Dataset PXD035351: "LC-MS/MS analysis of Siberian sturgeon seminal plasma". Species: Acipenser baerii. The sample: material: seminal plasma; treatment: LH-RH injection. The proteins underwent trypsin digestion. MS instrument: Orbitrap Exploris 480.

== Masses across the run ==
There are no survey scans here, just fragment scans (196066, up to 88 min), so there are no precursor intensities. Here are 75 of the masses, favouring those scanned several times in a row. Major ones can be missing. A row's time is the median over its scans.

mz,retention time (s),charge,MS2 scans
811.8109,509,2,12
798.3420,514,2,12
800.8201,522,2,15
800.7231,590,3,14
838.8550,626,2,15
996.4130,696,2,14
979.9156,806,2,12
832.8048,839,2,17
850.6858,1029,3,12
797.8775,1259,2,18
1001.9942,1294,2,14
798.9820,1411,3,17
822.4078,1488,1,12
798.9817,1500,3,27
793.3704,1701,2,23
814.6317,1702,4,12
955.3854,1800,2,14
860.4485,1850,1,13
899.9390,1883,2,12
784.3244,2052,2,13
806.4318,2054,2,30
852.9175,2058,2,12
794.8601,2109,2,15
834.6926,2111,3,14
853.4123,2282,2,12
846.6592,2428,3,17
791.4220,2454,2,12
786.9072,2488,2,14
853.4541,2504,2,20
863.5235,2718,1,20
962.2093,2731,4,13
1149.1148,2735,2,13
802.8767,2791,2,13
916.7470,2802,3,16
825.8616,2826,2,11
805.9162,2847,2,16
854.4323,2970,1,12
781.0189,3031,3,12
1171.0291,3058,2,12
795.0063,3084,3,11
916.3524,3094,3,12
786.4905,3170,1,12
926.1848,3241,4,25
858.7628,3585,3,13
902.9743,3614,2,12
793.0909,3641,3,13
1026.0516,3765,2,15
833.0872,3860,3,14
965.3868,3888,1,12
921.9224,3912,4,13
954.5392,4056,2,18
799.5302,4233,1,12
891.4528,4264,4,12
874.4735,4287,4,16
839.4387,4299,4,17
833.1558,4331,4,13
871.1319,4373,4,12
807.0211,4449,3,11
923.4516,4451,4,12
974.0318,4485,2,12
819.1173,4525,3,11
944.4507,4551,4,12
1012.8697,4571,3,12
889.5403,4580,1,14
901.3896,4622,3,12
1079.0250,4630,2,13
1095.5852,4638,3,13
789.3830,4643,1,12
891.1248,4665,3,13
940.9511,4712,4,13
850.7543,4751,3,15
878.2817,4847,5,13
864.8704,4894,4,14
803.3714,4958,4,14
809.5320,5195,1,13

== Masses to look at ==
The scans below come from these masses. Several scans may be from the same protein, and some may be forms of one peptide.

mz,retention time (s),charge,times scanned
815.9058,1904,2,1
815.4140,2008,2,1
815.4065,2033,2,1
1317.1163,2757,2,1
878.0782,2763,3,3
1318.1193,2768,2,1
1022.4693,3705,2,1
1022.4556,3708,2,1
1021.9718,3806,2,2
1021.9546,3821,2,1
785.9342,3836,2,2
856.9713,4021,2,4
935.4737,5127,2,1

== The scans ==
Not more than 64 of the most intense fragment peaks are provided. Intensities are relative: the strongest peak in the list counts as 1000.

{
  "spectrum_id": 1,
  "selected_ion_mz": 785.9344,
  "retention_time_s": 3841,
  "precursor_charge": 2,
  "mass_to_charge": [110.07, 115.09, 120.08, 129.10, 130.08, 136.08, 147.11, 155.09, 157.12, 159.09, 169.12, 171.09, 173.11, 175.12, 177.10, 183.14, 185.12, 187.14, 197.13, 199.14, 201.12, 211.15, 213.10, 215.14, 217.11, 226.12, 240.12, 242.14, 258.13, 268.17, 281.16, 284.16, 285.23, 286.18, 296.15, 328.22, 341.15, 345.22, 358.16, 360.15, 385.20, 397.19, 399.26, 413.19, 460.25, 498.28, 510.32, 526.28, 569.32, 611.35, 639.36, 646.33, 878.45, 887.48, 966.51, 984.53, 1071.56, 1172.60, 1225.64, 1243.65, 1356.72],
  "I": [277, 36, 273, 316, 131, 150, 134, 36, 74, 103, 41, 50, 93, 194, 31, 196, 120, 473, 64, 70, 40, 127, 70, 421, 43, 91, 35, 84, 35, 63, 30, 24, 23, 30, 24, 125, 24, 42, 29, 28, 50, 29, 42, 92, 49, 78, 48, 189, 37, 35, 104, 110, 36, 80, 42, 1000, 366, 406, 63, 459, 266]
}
Fragment annotation: 175.12 [y1], 460.25 [y4], 646.33 [y5], 887.48 [y8], 984.53 [y9], 1071.56 [y10], 1172.60 [y11], 1243.65 [y12], 1356.72 [y13], 215.14 [b2], 328.22 [b3], 399.26 [b4], 966.51 [y9-H2O], 1225.64 [y12-H2O], 197.13 [b2-H2O], 569.32 [b6-H2O], 268.17 [internal-IAT-H2O], 286.18 [internal-IAT], 159.09 [imm W]
Best match: TIIATSPGALWGLDR [firm, 99%]
From: cAMP-dependent protein kinase type II-beta regulatory subunit-like isoform X1 (Prkar2b, A0AAD8DC87, Acipenser oxyrinchus)

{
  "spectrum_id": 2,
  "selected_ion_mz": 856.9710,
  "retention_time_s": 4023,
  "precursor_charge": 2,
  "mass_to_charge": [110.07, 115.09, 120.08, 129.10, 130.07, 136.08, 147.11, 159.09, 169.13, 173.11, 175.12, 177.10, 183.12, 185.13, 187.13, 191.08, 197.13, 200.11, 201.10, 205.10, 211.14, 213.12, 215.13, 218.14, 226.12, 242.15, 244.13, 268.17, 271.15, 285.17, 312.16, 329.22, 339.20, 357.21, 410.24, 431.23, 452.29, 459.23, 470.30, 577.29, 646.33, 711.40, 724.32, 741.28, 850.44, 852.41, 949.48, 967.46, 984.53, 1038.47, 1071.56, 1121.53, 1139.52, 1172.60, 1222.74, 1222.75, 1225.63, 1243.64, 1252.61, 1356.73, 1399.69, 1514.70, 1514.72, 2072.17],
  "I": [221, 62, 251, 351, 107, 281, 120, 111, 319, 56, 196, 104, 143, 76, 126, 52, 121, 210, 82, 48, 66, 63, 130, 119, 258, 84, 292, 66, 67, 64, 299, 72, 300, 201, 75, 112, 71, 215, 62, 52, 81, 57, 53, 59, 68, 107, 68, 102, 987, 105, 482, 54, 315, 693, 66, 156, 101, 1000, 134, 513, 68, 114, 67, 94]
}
Relative to scan 1, this peptide measures about 142.07 Da heavier. Recurring here: scan 1's y1, y5, y9, y10, y11, y12 and y13. Moved by the same mass: scan 1's b2 to 357.21 (b4 here), b3 to 470.30 (b5 here).
Fragment annotation: 175.12 [y1], 646.33 [y5], 984.53 [y9], 1071.56 [y10], 1172.60 [y11], 1243.64 [y12], 1356.73 [y13], 244.13 [b3], 357.21 [b4], 470.30 [b5], 1225.63 [y12-H2O], 226.12 [b3-H2O], 339.20 [b4-H2O], 452.29 [b5-H2O], 115.09 [a2], 329.22 [a4], 185.13 [internal-IA], 159.09 [imm W]
Best match: AATIIATSPGALWGLDR [firm, 99%]
From: cAMP-dependent protein kinase type II-beta regulatory subunit-like isoform X1 (Prkar2b, A0AAD8DC87, Acipenser oxyrinchus)

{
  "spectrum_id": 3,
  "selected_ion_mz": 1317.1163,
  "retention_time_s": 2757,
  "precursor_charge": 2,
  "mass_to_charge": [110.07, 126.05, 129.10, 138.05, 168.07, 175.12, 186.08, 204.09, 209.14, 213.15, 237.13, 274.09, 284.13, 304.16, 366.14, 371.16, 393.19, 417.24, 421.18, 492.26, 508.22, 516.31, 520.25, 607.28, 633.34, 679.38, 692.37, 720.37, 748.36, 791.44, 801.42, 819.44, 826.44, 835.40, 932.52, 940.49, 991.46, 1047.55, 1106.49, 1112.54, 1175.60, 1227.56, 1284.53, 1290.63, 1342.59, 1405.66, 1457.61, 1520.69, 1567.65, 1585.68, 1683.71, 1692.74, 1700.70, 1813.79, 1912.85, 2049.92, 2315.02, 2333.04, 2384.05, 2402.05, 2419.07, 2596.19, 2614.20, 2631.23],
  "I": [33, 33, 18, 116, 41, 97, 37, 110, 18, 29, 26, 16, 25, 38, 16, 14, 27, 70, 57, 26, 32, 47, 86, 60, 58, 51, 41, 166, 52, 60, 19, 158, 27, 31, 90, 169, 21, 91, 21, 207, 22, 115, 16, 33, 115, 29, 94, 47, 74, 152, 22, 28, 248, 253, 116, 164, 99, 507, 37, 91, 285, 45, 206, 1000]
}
Fragment annotation: 175.12 [y1], 304.16 [y2], 516.31 [y4], 679.38 [y5], 826.44 [y6], 940.49 [y7], 1112.54 [y9], 1227.56 [y10], 1342.59 [y11], 1457.61 [y12], 1585.68 [y13], 1700.70 [y14], 1813.79 [y15], 1912.85 [y16], 2049.92 [y17], 2333.04 [y20], 720.37 [b7], 819.44 [b8], 932.52 [b9], 1047.55 [b10], 1175.60 [b11], 1290.63 [b12], 1405.66 [b13], 1520.69 [b14], 1692.74 [b16], 1567.65 [y13-H2O], 2315.02 [y20-H2O], 2402.05 [y21-H2O], 801.42 [b8-H2O], 692.37 [a7], 791.44 [a8], 209.14 [internal-HV-CO], 237.13 [internal-HV], 284.13 [internal-PGE], 371.16 [internal-SPGE], 421.18 [internal-PGEH], 520.25 [internal-PGEHV], 633.34 [internal-PGEHVI], 110.07 [imm H]
Best match: LVSPGEHVIDQDDDGDNFYVIER via the M+1 peak [firm, 99%]
From: cAMP-dependent protein kinase type II-beta regulatory subunit-like isoform X1 (Prkar2b, A0AAD8DC87, Acipenser oxyrinchus)

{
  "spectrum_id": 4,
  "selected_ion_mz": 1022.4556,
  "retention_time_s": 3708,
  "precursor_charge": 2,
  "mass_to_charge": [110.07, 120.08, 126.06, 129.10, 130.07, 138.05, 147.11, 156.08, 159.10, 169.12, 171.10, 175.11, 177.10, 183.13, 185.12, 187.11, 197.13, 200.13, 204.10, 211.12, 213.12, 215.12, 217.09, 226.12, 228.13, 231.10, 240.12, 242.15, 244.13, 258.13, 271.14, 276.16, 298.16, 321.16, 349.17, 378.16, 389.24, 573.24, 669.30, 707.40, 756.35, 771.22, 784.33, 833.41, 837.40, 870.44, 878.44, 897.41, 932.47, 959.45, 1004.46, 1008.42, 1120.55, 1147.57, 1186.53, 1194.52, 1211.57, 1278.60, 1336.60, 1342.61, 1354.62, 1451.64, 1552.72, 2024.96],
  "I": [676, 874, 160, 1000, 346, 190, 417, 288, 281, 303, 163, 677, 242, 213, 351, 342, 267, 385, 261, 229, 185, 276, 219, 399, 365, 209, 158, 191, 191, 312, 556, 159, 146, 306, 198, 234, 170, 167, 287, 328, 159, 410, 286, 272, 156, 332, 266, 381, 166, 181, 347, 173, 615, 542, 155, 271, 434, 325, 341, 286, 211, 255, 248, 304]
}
Fragment annotation: 669.30 [y5], 784.33 [y6], 897.41 [y7], 1211.57 [y10], 1342.61 [y11], 228.13 [b2], 573.24 [b5], 833.41 [y7-CH4SO], 1147.57 [y10-CH4SO], 120.08 [imm F]
Best match: NLDTEQMSQVLDAM[+15.9949]FER via the M+1 peak [fair, 65%]; or NLDTEQ[+0.9840]MSQVLDAM[+15.9949]FER [speculative, 20%]
A deamidated peptide is hard to tell from a heavier isotope of the unmodified one.
From: a variant or close relative of cAMP-dependent protein kinase type II-beta regulatory subunit-like isoform X1 (Prkar2b, A0AAD8DC87, Acipenser oxyrinchus)

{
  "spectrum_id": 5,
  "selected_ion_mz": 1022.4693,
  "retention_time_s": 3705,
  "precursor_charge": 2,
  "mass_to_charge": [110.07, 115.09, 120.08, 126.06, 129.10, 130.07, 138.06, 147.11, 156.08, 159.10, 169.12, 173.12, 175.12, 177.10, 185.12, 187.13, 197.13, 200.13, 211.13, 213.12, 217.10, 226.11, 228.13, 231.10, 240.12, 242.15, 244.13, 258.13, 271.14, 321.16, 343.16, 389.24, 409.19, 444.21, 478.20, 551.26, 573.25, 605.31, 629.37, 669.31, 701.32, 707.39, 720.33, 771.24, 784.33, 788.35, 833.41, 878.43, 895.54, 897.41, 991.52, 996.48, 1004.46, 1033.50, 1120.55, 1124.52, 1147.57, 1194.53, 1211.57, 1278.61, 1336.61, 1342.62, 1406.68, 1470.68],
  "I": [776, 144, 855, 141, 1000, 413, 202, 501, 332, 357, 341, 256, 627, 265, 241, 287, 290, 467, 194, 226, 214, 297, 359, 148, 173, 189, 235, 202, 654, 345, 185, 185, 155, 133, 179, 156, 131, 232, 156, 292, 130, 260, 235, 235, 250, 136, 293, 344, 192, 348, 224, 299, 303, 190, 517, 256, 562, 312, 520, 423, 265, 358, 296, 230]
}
Fragment annotation: 669.31 [y5], 784.33 [y6], 897.41 [y7], 996.48 [y8], 1124.52 [y9], 1211.57 [y10], 1342.62 [y11], 1470.68 [y12], 228.13 [b2], 343.16 [b3], 444.21 [b4], 573.25 [b5], 701.32 [b6], 605.31 [y5-CH4SO], 720.33 [y6-CH4SO], 1147.57 [y10-CH4SO], 1194.53 [y10-NH3], 1278.61 [y11-CH4SO], 1406.68 [y12-CH4SO], 120.08 [imm F]
Best match: NLDTEQMSQVLDAM[+15.9949]FER via the M+1 peak [firm, 99%]
From: a variant or close relative of cAMP-dependent protein kinase type II-beta regulatory subunit-like isoform X1 (Prkar2b, A0AAD8DC87, Acipenser oxyrinchus)

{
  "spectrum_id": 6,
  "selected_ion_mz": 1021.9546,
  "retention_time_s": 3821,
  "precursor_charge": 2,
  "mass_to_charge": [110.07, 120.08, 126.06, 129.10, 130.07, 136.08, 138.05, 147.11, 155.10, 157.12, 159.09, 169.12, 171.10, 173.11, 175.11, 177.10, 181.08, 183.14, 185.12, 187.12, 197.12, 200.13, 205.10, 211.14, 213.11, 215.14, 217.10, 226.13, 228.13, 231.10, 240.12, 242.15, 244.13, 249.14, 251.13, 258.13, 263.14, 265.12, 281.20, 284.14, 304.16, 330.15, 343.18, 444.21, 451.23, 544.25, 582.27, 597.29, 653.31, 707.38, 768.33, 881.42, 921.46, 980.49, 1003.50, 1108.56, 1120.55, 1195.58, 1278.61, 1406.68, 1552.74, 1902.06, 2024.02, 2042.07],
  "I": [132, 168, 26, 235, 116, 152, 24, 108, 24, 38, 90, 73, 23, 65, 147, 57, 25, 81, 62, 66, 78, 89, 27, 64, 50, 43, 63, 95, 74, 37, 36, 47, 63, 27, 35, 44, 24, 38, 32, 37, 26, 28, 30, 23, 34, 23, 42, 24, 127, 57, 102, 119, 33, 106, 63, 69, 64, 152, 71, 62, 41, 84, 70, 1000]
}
Fragment annotation: 304.16 [y2], 451.23 [y3], 582.27 [y4], 653.31 [y5], 768.33 [y6], 881.42 [y7], 980.49 [y8], 1108.56 [y9], 1195.58 [y10], 228.13 [b2], 444.21 [b4], 1278.61 [y11-CH4SO], 1406.68 [y12-CH4SO], 120.08 [imm F]
Best match: NLDTEQM[+15.9949]SQVLDAMFER [firm, 99%]
From: a variant or close relative of cAMP-dependent protein kinase type II-beta regulatory subunit-like isoform X1 (Prkar2b, A0AAD8DC87, Acipenser oxyrinchus)

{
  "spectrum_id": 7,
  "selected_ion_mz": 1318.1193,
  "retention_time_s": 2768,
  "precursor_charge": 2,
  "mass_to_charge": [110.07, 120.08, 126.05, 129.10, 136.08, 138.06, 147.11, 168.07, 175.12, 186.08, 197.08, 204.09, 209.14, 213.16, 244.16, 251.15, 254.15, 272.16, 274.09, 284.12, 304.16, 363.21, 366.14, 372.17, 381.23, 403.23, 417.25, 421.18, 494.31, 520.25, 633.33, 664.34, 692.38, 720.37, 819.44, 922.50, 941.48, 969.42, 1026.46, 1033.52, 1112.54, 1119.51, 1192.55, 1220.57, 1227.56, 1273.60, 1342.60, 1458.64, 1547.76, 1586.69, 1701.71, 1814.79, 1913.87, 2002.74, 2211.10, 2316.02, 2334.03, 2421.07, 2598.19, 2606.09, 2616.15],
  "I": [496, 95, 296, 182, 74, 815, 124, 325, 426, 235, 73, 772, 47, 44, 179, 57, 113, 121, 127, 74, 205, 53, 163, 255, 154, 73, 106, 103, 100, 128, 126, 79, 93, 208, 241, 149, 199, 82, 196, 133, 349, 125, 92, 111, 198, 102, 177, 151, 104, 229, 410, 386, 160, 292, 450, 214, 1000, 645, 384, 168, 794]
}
Fragment annotation: 175.12 [y1], 304.16 [y2], 417.25 [y3], 1112.54 [y9], 1227.56 [y10], 1342.60 [y11], 1586.69 [y13], 1701.71 [y14], 1814.79 [y15], 1913.87 [y16], 2334.03 [y20], 2421.07 [y21], 213.16 [b2], 720.37 [b7], 819.44 [b8], 922.50 [y7-H2O], 2316.02 [y20-H2O], 1273.60 [b12-H2O], 969.42 [b18-NH3++], 692.38 [a7], 284.12 [internal-PGE], 421.18 [internal-PGEH], 520.25 [internal-PGEHV], 110.07 [imm H], 120.08 [imm F], 136.08 [imm Y]
Best match: LVSPGEHVIDQ[+0.9840]DDDGDNFYVIER via the M+2 peak [good, 90%]
From: cAMP-dependent protein kinase type II-beta regulatory subunit-like isoform X1 (Prkar2b, A0AAD8DC87, Acipenser oxyrinchus)

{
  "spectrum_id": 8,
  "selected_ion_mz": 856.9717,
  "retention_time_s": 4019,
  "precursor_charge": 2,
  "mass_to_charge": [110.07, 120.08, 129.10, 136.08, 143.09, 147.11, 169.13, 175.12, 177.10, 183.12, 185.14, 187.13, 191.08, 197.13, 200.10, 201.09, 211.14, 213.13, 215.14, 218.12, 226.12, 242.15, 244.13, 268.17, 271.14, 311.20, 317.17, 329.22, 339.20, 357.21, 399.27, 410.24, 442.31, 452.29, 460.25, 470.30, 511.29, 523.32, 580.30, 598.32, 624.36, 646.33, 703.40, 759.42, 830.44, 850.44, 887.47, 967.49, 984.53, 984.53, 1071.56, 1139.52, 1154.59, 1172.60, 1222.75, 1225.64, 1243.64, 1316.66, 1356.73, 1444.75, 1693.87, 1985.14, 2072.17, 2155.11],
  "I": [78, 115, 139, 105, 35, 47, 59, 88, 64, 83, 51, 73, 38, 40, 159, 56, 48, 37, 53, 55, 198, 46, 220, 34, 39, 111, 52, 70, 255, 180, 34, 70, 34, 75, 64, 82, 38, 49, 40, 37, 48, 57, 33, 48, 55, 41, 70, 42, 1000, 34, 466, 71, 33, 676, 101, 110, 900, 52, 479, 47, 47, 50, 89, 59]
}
The same precursor as scan 2 and at about the same time. The peaks in common include that scan's b5, y1, y5, y9, y10, y11, y12 and y13.
Fragment annotation: 175.12 [y1], 460.25 [y4], 646.33 [y5], 759.42 [y6], 887.47 [y8], 984.53 [y9], 1071.56 [y10], 1172.60 [y11], 1243.64 [y12], 1356.73 [y13], 244.13 [b3], 357.21 [b4], 470.30 [b5], 967.49 [y9-NH3], 1154.59 [y11-H2O], 1225.64 [y12-H2O], 226.12 [b3-H2O], 339.20 [b4-H2O], 452.29 [b5-H2O], 523.32 [b6-H2O], 624.36 [b7-H2O], 329.22 [a4], 442.31 [a5], 197.13 [internal-TI-H2O], 215.14 [internal-TI]
Best match: AATIIATSPGALWGLDR [firm, 99%]
From: cAMP-dependent protein kinase type II-beta regulatory subunit-like isoform X1 (Prkar2b, A0AAD8DC87, Acipenser oxyrinchus)

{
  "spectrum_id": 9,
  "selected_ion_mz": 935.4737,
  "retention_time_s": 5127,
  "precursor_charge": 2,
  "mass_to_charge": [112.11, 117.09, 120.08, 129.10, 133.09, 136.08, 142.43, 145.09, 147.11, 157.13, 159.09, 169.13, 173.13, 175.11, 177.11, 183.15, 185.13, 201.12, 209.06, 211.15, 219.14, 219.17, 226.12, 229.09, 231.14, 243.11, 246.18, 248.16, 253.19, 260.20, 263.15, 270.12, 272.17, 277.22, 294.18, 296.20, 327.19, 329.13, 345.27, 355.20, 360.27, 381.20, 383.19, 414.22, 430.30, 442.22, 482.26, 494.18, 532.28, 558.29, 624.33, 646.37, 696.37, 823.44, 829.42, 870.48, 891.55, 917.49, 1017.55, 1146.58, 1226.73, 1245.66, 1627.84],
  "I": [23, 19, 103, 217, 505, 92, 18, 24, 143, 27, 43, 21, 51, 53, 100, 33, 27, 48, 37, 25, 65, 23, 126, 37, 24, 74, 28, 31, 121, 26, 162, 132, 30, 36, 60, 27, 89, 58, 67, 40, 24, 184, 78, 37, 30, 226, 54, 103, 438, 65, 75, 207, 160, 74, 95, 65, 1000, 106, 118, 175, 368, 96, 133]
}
Fragment annotation: 147.11 [y1], 248.16 [y2], 558.29 [y4], 870.48 [y7], 1017.55 [y8], 1146.58 [y9], 1245.66 [y10], 1627.84 [y14], 243.11 [b2], 129.10 [y1-H2O], 120.08 [imm F], 136.08 [imm Y]
Best match: NQPGDLVEFALQYFTK [firm, 99%]
From: cAMP-dependent protein kinase type II-beta regulatory subunit-like isoform X1 (Prkar2b, A0AAD8DC87, Acipenser oxyrinchus)

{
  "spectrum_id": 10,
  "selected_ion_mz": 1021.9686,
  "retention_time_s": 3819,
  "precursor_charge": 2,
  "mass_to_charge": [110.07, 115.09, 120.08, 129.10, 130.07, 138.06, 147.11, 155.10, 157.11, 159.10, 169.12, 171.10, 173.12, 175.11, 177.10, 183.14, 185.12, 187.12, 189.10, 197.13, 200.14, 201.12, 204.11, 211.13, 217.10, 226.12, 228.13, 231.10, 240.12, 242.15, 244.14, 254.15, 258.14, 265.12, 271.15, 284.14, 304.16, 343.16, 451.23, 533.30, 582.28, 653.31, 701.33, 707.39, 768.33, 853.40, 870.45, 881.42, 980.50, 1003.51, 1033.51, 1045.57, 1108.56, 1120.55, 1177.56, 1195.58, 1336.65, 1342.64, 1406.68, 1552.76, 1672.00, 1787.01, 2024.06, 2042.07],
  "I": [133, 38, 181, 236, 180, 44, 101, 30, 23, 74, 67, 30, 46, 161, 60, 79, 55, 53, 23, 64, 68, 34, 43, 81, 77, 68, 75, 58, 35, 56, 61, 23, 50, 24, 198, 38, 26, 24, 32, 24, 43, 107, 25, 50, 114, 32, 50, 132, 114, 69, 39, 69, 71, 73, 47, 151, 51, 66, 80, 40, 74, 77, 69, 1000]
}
The same precursor as scan 6 and at about the same time. Recurring here: scan 6's y3, y4, y5, y6, y7, y8, y9 and y10.
Fragment annotation: 304.16 [y2], 451.23 [y3], 582.28 [y4], 653.31 [y5], 768.33 [y6], 881.42 [y7], 980.50 [y8], 1108.56 [y9], 1195.58 [y10], 1342.64 [y11], 228.13 [b2], 343.16 [b3], 1177.56 [y10-H2O], 1406.68 [y12-CH4SO], 200.14 [a2], 120.08 [imm F]
Best match: NLDTEQM[+15.9949]SQVLDAMFER [firm, 99%]
From: a variant or close relative of cAMP-dependent protein kinase type II-beta regulatory subunit-like isoform X1 (Prkar2b, A0AAD8DC87, Acipenser oxyrinchus)

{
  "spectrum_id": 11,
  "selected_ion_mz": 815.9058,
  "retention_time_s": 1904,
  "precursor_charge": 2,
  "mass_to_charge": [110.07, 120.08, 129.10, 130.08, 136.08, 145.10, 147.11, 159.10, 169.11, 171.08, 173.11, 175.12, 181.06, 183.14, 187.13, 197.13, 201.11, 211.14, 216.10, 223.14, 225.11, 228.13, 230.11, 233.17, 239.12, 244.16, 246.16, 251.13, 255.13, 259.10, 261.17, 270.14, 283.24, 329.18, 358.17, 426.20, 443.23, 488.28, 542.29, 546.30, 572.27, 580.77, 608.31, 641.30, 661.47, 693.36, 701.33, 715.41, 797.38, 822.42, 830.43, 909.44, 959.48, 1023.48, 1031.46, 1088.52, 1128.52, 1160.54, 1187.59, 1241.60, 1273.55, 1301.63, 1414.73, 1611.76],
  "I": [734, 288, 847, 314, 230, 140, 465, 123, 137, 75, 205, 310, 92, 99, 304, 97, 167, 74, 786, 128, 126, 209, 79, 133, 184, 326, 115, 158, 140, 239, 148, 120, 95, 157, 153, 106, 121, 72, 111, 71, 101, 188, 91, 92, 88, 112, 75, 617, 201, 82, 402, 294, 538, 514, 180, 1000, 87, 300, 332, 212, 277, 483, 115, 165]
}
Fragment annotation: 175.12 [y1], 246.16 [y2], 488.28 [y4], 715.41 [y7], 830.43 [y8], 959.48 [y9], 1088.52 [y10], 1187.59 [y11], 1301.63 [y12], 1414.73 [y13], 216.10 [b2], 329.18 [b3], 443.23 [b4], 542.29 [b5], 426.20 [b4-NH3], 228.13 [internal-GAV]
Best match: SQLNVEEN[+0.9840]GAVEIAR via the M+1 peak [good, 90%]
From: a variant or close relative of cAMP-dependent protein kinase type II-beta regulatory subunit-like isoform X1 (Prkar2b, A0AAD8DC87, Acipenser oxyrinchus)

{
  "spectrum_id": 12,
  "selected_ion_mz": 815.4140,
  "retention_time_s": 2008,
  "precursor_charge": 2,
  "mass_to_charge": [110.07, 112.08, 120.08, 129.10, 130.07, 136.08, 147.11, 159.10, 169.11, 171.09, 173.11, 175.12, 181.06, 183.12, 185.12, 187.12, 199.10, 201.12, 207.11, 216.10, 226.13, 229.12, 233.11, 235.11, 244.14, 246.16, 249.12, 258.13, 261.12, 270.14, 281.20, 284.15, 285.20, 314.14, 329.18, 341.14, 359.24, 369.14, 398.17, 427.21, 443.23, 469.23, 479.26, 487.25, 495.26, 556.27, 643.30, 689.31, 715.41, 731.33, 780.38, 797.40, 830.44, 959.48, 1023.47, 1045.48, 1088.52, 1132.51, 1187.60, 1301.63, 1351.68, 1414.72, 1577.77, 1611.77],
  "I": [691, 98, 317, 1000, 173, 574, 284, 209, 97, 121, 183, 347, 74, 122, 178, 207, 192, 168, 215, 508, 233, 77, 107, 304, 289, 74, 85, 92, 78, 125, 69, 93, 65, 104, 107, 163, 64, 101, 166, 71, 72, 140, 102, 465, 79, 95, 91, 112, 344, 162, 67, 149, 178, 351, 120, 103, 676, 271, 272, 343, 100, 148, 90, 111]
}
Fragment annotation: 175.12 [y1], 246.16 [y2], 359.24 [y3], 715.41 [y7], 830.44 [y8], 959.48 [y9], 1088.52 [y10], 1187.60 [y11], 1301.63 [y12], 1414.72 [y13], 216.10 [b2], 329.18 [b3], 443.23 [b4]
Best match: SQLNVEEN[+0.9840]GAVEIAR [firm, 99%]
From: a variant or close relative of cAMP-dependent protein kinase type II-beta regulatory subunit-like isoform X1 (Prkar2b, A0AAD8DC87, Acipenser oxyrinchus)

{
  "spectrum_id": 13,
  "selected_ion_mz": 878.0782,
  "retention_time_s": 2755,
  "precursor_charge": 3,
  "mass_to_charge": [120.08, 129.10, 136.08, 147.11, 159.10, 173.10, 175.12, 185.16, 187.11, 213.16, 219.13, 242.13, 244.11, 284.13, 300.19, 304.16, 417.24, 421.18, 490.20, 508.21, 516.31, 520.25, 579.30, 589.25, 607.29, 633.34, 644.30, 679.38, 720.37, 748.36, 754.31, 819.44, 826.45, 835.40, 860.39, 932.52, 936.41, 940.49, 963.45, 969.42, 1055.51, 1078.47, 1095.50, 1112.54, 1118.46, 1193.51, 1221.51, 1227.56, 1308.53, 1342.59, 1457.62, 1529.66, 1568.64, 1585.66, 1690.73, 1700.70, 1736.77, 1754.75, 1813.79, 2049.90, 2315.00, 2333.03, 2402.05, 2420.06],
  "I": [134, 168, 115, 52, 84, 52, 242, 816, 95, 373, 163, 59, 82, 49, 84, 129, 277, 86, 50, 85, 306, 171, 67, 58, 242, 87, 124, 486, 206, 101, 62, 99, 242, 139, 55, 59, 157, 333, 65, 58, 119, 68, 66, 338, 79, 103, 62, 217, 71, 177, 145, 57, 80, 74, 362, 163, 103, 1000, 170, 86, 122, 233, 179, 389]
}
Fragment annotation: 175.12 [y1], 304.16 [y2], 417.24 [y3], 516.31 [y4], 679.38 [y5], 826.45 [y6], 940.49 [y7], 1055.51 [y8], 1112.54 [y9], 1227.56 [y10], 1342.59 [y11], 1457.62 [y12], 1585.66 [y13], 1700.70 [y14], 1813.79 [y15], 2049.90 [y17], 2333.03 [y20], 2420.06 [y21], 213.16 [b2], 300.19 [b3], 720.37 [b7], 819.44 [b8], 932.52 [b9], 1095.50 [y9-NH3], 1568.64 [y13-NH3], 2315.00 [y20-H2O], 2402.05 [y21-H2O], 579.30 [b11-H2O++], 187.11 [internal-VS], 421.18 [internal-PGEH], 633.34 [internal-PGEHVI], 120.08 [imm F], 136.08 [imm Y]
Best match: LVSPGEHVIDQDDDGDNFYVIER [firm, 99%]
From: cAMP-dependent protein kinase type II-beta regulatory subunit-like isoform X1 (Prkar2b, A0AAD8DC87, Acipenser oxyrinchus)

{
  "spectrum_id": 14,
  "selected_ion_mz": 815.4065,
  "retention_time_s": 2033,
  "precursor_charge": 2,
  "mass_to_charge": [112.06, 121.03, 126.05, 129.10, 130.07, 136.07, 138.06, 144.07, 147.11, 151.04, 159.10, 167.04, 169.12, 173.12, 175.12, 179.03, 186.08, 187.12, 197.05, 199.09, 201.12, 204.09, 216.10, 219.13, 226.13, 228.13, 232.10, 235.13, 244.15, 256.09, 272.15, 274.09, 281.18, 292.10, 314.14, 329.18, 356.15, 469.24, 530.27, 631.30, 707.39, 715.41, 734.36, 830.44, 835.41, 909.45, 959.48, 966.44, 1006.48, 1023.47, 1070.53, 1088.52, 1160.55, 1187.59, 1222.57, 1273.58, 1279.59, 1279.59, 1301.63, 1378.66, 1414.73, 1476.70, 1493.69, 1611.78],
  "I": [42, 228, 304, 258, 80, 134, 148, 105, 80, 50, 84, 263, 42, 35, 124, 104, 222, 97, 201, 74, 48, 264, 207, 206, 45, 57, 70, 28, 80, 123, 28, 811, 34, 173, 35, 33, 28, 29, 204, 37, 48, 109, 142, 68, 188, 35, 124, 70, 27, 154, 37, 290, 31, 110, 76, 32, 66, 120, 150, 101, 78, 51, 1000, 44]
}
The same precursor as scan 12 and at about the same time. Shared peaks include that scan's y1, y7, y8, y9, y10, y11, y12 and y13.
Fragment annotation: 175.12 [y1], 715.41 [y7], 830.44 [y8], 959.48 [y9], 1088.52 [y10], 1187.59 [y11], 1301.63 [y12], 1414.73 [y13], 216.10 [b2], 329.18 [b3], 1070.53 [y10-H2O]
Best match: SQLNVEEN[+0.9840]GAVEIAR [firm, 99%]
From: a variant or close relative of cAMP-dependent protein kinase type II-beta regulatory subunit-like isoform X1 (Prkar2b, A0AAD8DC87, Acipenser oxyrinchus)

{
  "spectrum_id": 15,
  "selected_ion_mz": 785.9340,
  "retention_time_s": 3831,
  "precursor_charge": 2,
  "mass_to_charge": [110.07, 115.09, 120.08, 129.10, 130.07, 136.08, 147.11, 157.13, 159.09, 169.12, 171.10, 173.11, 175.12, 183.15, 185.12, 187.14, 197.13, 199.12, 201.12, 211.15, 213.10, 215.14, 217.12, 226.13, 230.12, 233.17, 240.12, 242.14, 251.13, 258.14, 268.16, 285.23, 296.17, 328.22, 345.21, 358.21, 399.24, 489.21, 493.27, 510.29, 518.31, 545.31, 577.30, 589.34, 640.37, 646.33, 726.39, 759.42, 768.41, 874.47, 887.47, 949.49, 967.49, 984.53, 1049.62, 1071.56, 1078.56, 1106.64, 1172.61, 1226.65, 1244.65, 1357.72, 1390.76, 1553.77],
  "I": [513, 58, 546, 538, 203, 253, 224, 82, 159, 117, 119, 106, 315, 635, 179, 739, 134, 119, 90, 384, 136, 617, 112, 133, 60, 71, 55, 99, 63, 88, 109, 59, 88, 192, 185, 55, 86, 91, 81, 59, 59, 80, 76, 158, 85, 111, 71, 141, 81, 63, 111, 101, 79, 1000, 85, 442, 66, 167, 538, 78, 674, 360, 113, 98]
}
The same precursor as scan 1 and at about the same time. Shared peaks include that scan's b2, y1, y5, y8, y9, y10 and y11.
Fragment annotation: 175.12 [y1], 646.33 [y5], 759.42 [y6], 887.47 [y8], 984.53 [y9], 1071.56 [y10], 1172.61 [y11], 215.14 [b2], 967.49 [y9-NH3], 197.13 [b2-H2O], 159.09 [imm W]
Best match: TIIATSPGALWGLDR [firm, 99%]
From: cAMP-dependent protein kinase type II-beta regulatory subunit-like isoform X1 (Prkar2b, A0AAD8DC87, Acipenser oxyrinchus)

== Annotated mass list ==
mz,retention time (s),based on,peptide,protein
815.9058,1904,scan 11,SQLNVEEN[+0.9840]GAVEIAR via the M+1 peak,a variant or close relative of Prkar2b
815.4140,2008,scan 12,SQLNVEEN[+0.9840]GAVEIAR,a variant or close relative of Prkar2b
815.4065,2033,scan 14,SQLNVEEN[+0.9840]GAVEIAR,a variant or close relative of Prkar2b
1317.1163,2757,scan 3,LVSPGEHVIDQDDDGDNFYVIER via the M+1 peak,Prkar2b
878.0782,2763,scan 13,LVSPGEHVIDQDDDGDNFYVIER,Prkar2b
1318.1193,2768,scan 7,LVSPGEHVIDQ[+0.9840]DDDGDNFYVIER via the M+2 peak,Prkar2b
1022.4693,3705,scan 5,NLDTEQMSQVLDAM[+15.9949]FER via the M+1 peak,a variant or close relative of Prkar2b
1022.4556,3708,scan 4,NLDTEQMSQVLDAM[+15.9949]FER via the M+1 peak (uncertain),a variant or close relative of Prkar2b
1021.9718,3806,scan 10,NLDTEQM[+15.9949]SQVLDAMFER,a variant or close relative of Prkar2b
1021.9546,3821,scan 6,NLDTEQM[+15.9949]SQVLDAMFER,a variant or close relative of Prkar2b
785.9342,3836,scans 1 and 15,TIIATSPGALWGLDR,Prkar2b
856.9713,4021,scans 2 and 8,AATIIATSPGALWGLDR,Prkar2b
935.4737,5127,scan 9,NQPGDLVEFALQYFTK,Prkar2b

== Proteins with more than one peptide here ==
- Scans 1, 2, 3, 4, 5, 6, 7, 8, 9, 10, 11, 12, 13, 14 and 15: 6 peptides of cAMP-dependent protein kinase type II-beta regulatory subunit-like isoform X1 (Prkar2b, A0AAD8DC87, Acipenser oxyrinchus) or of its close relatives.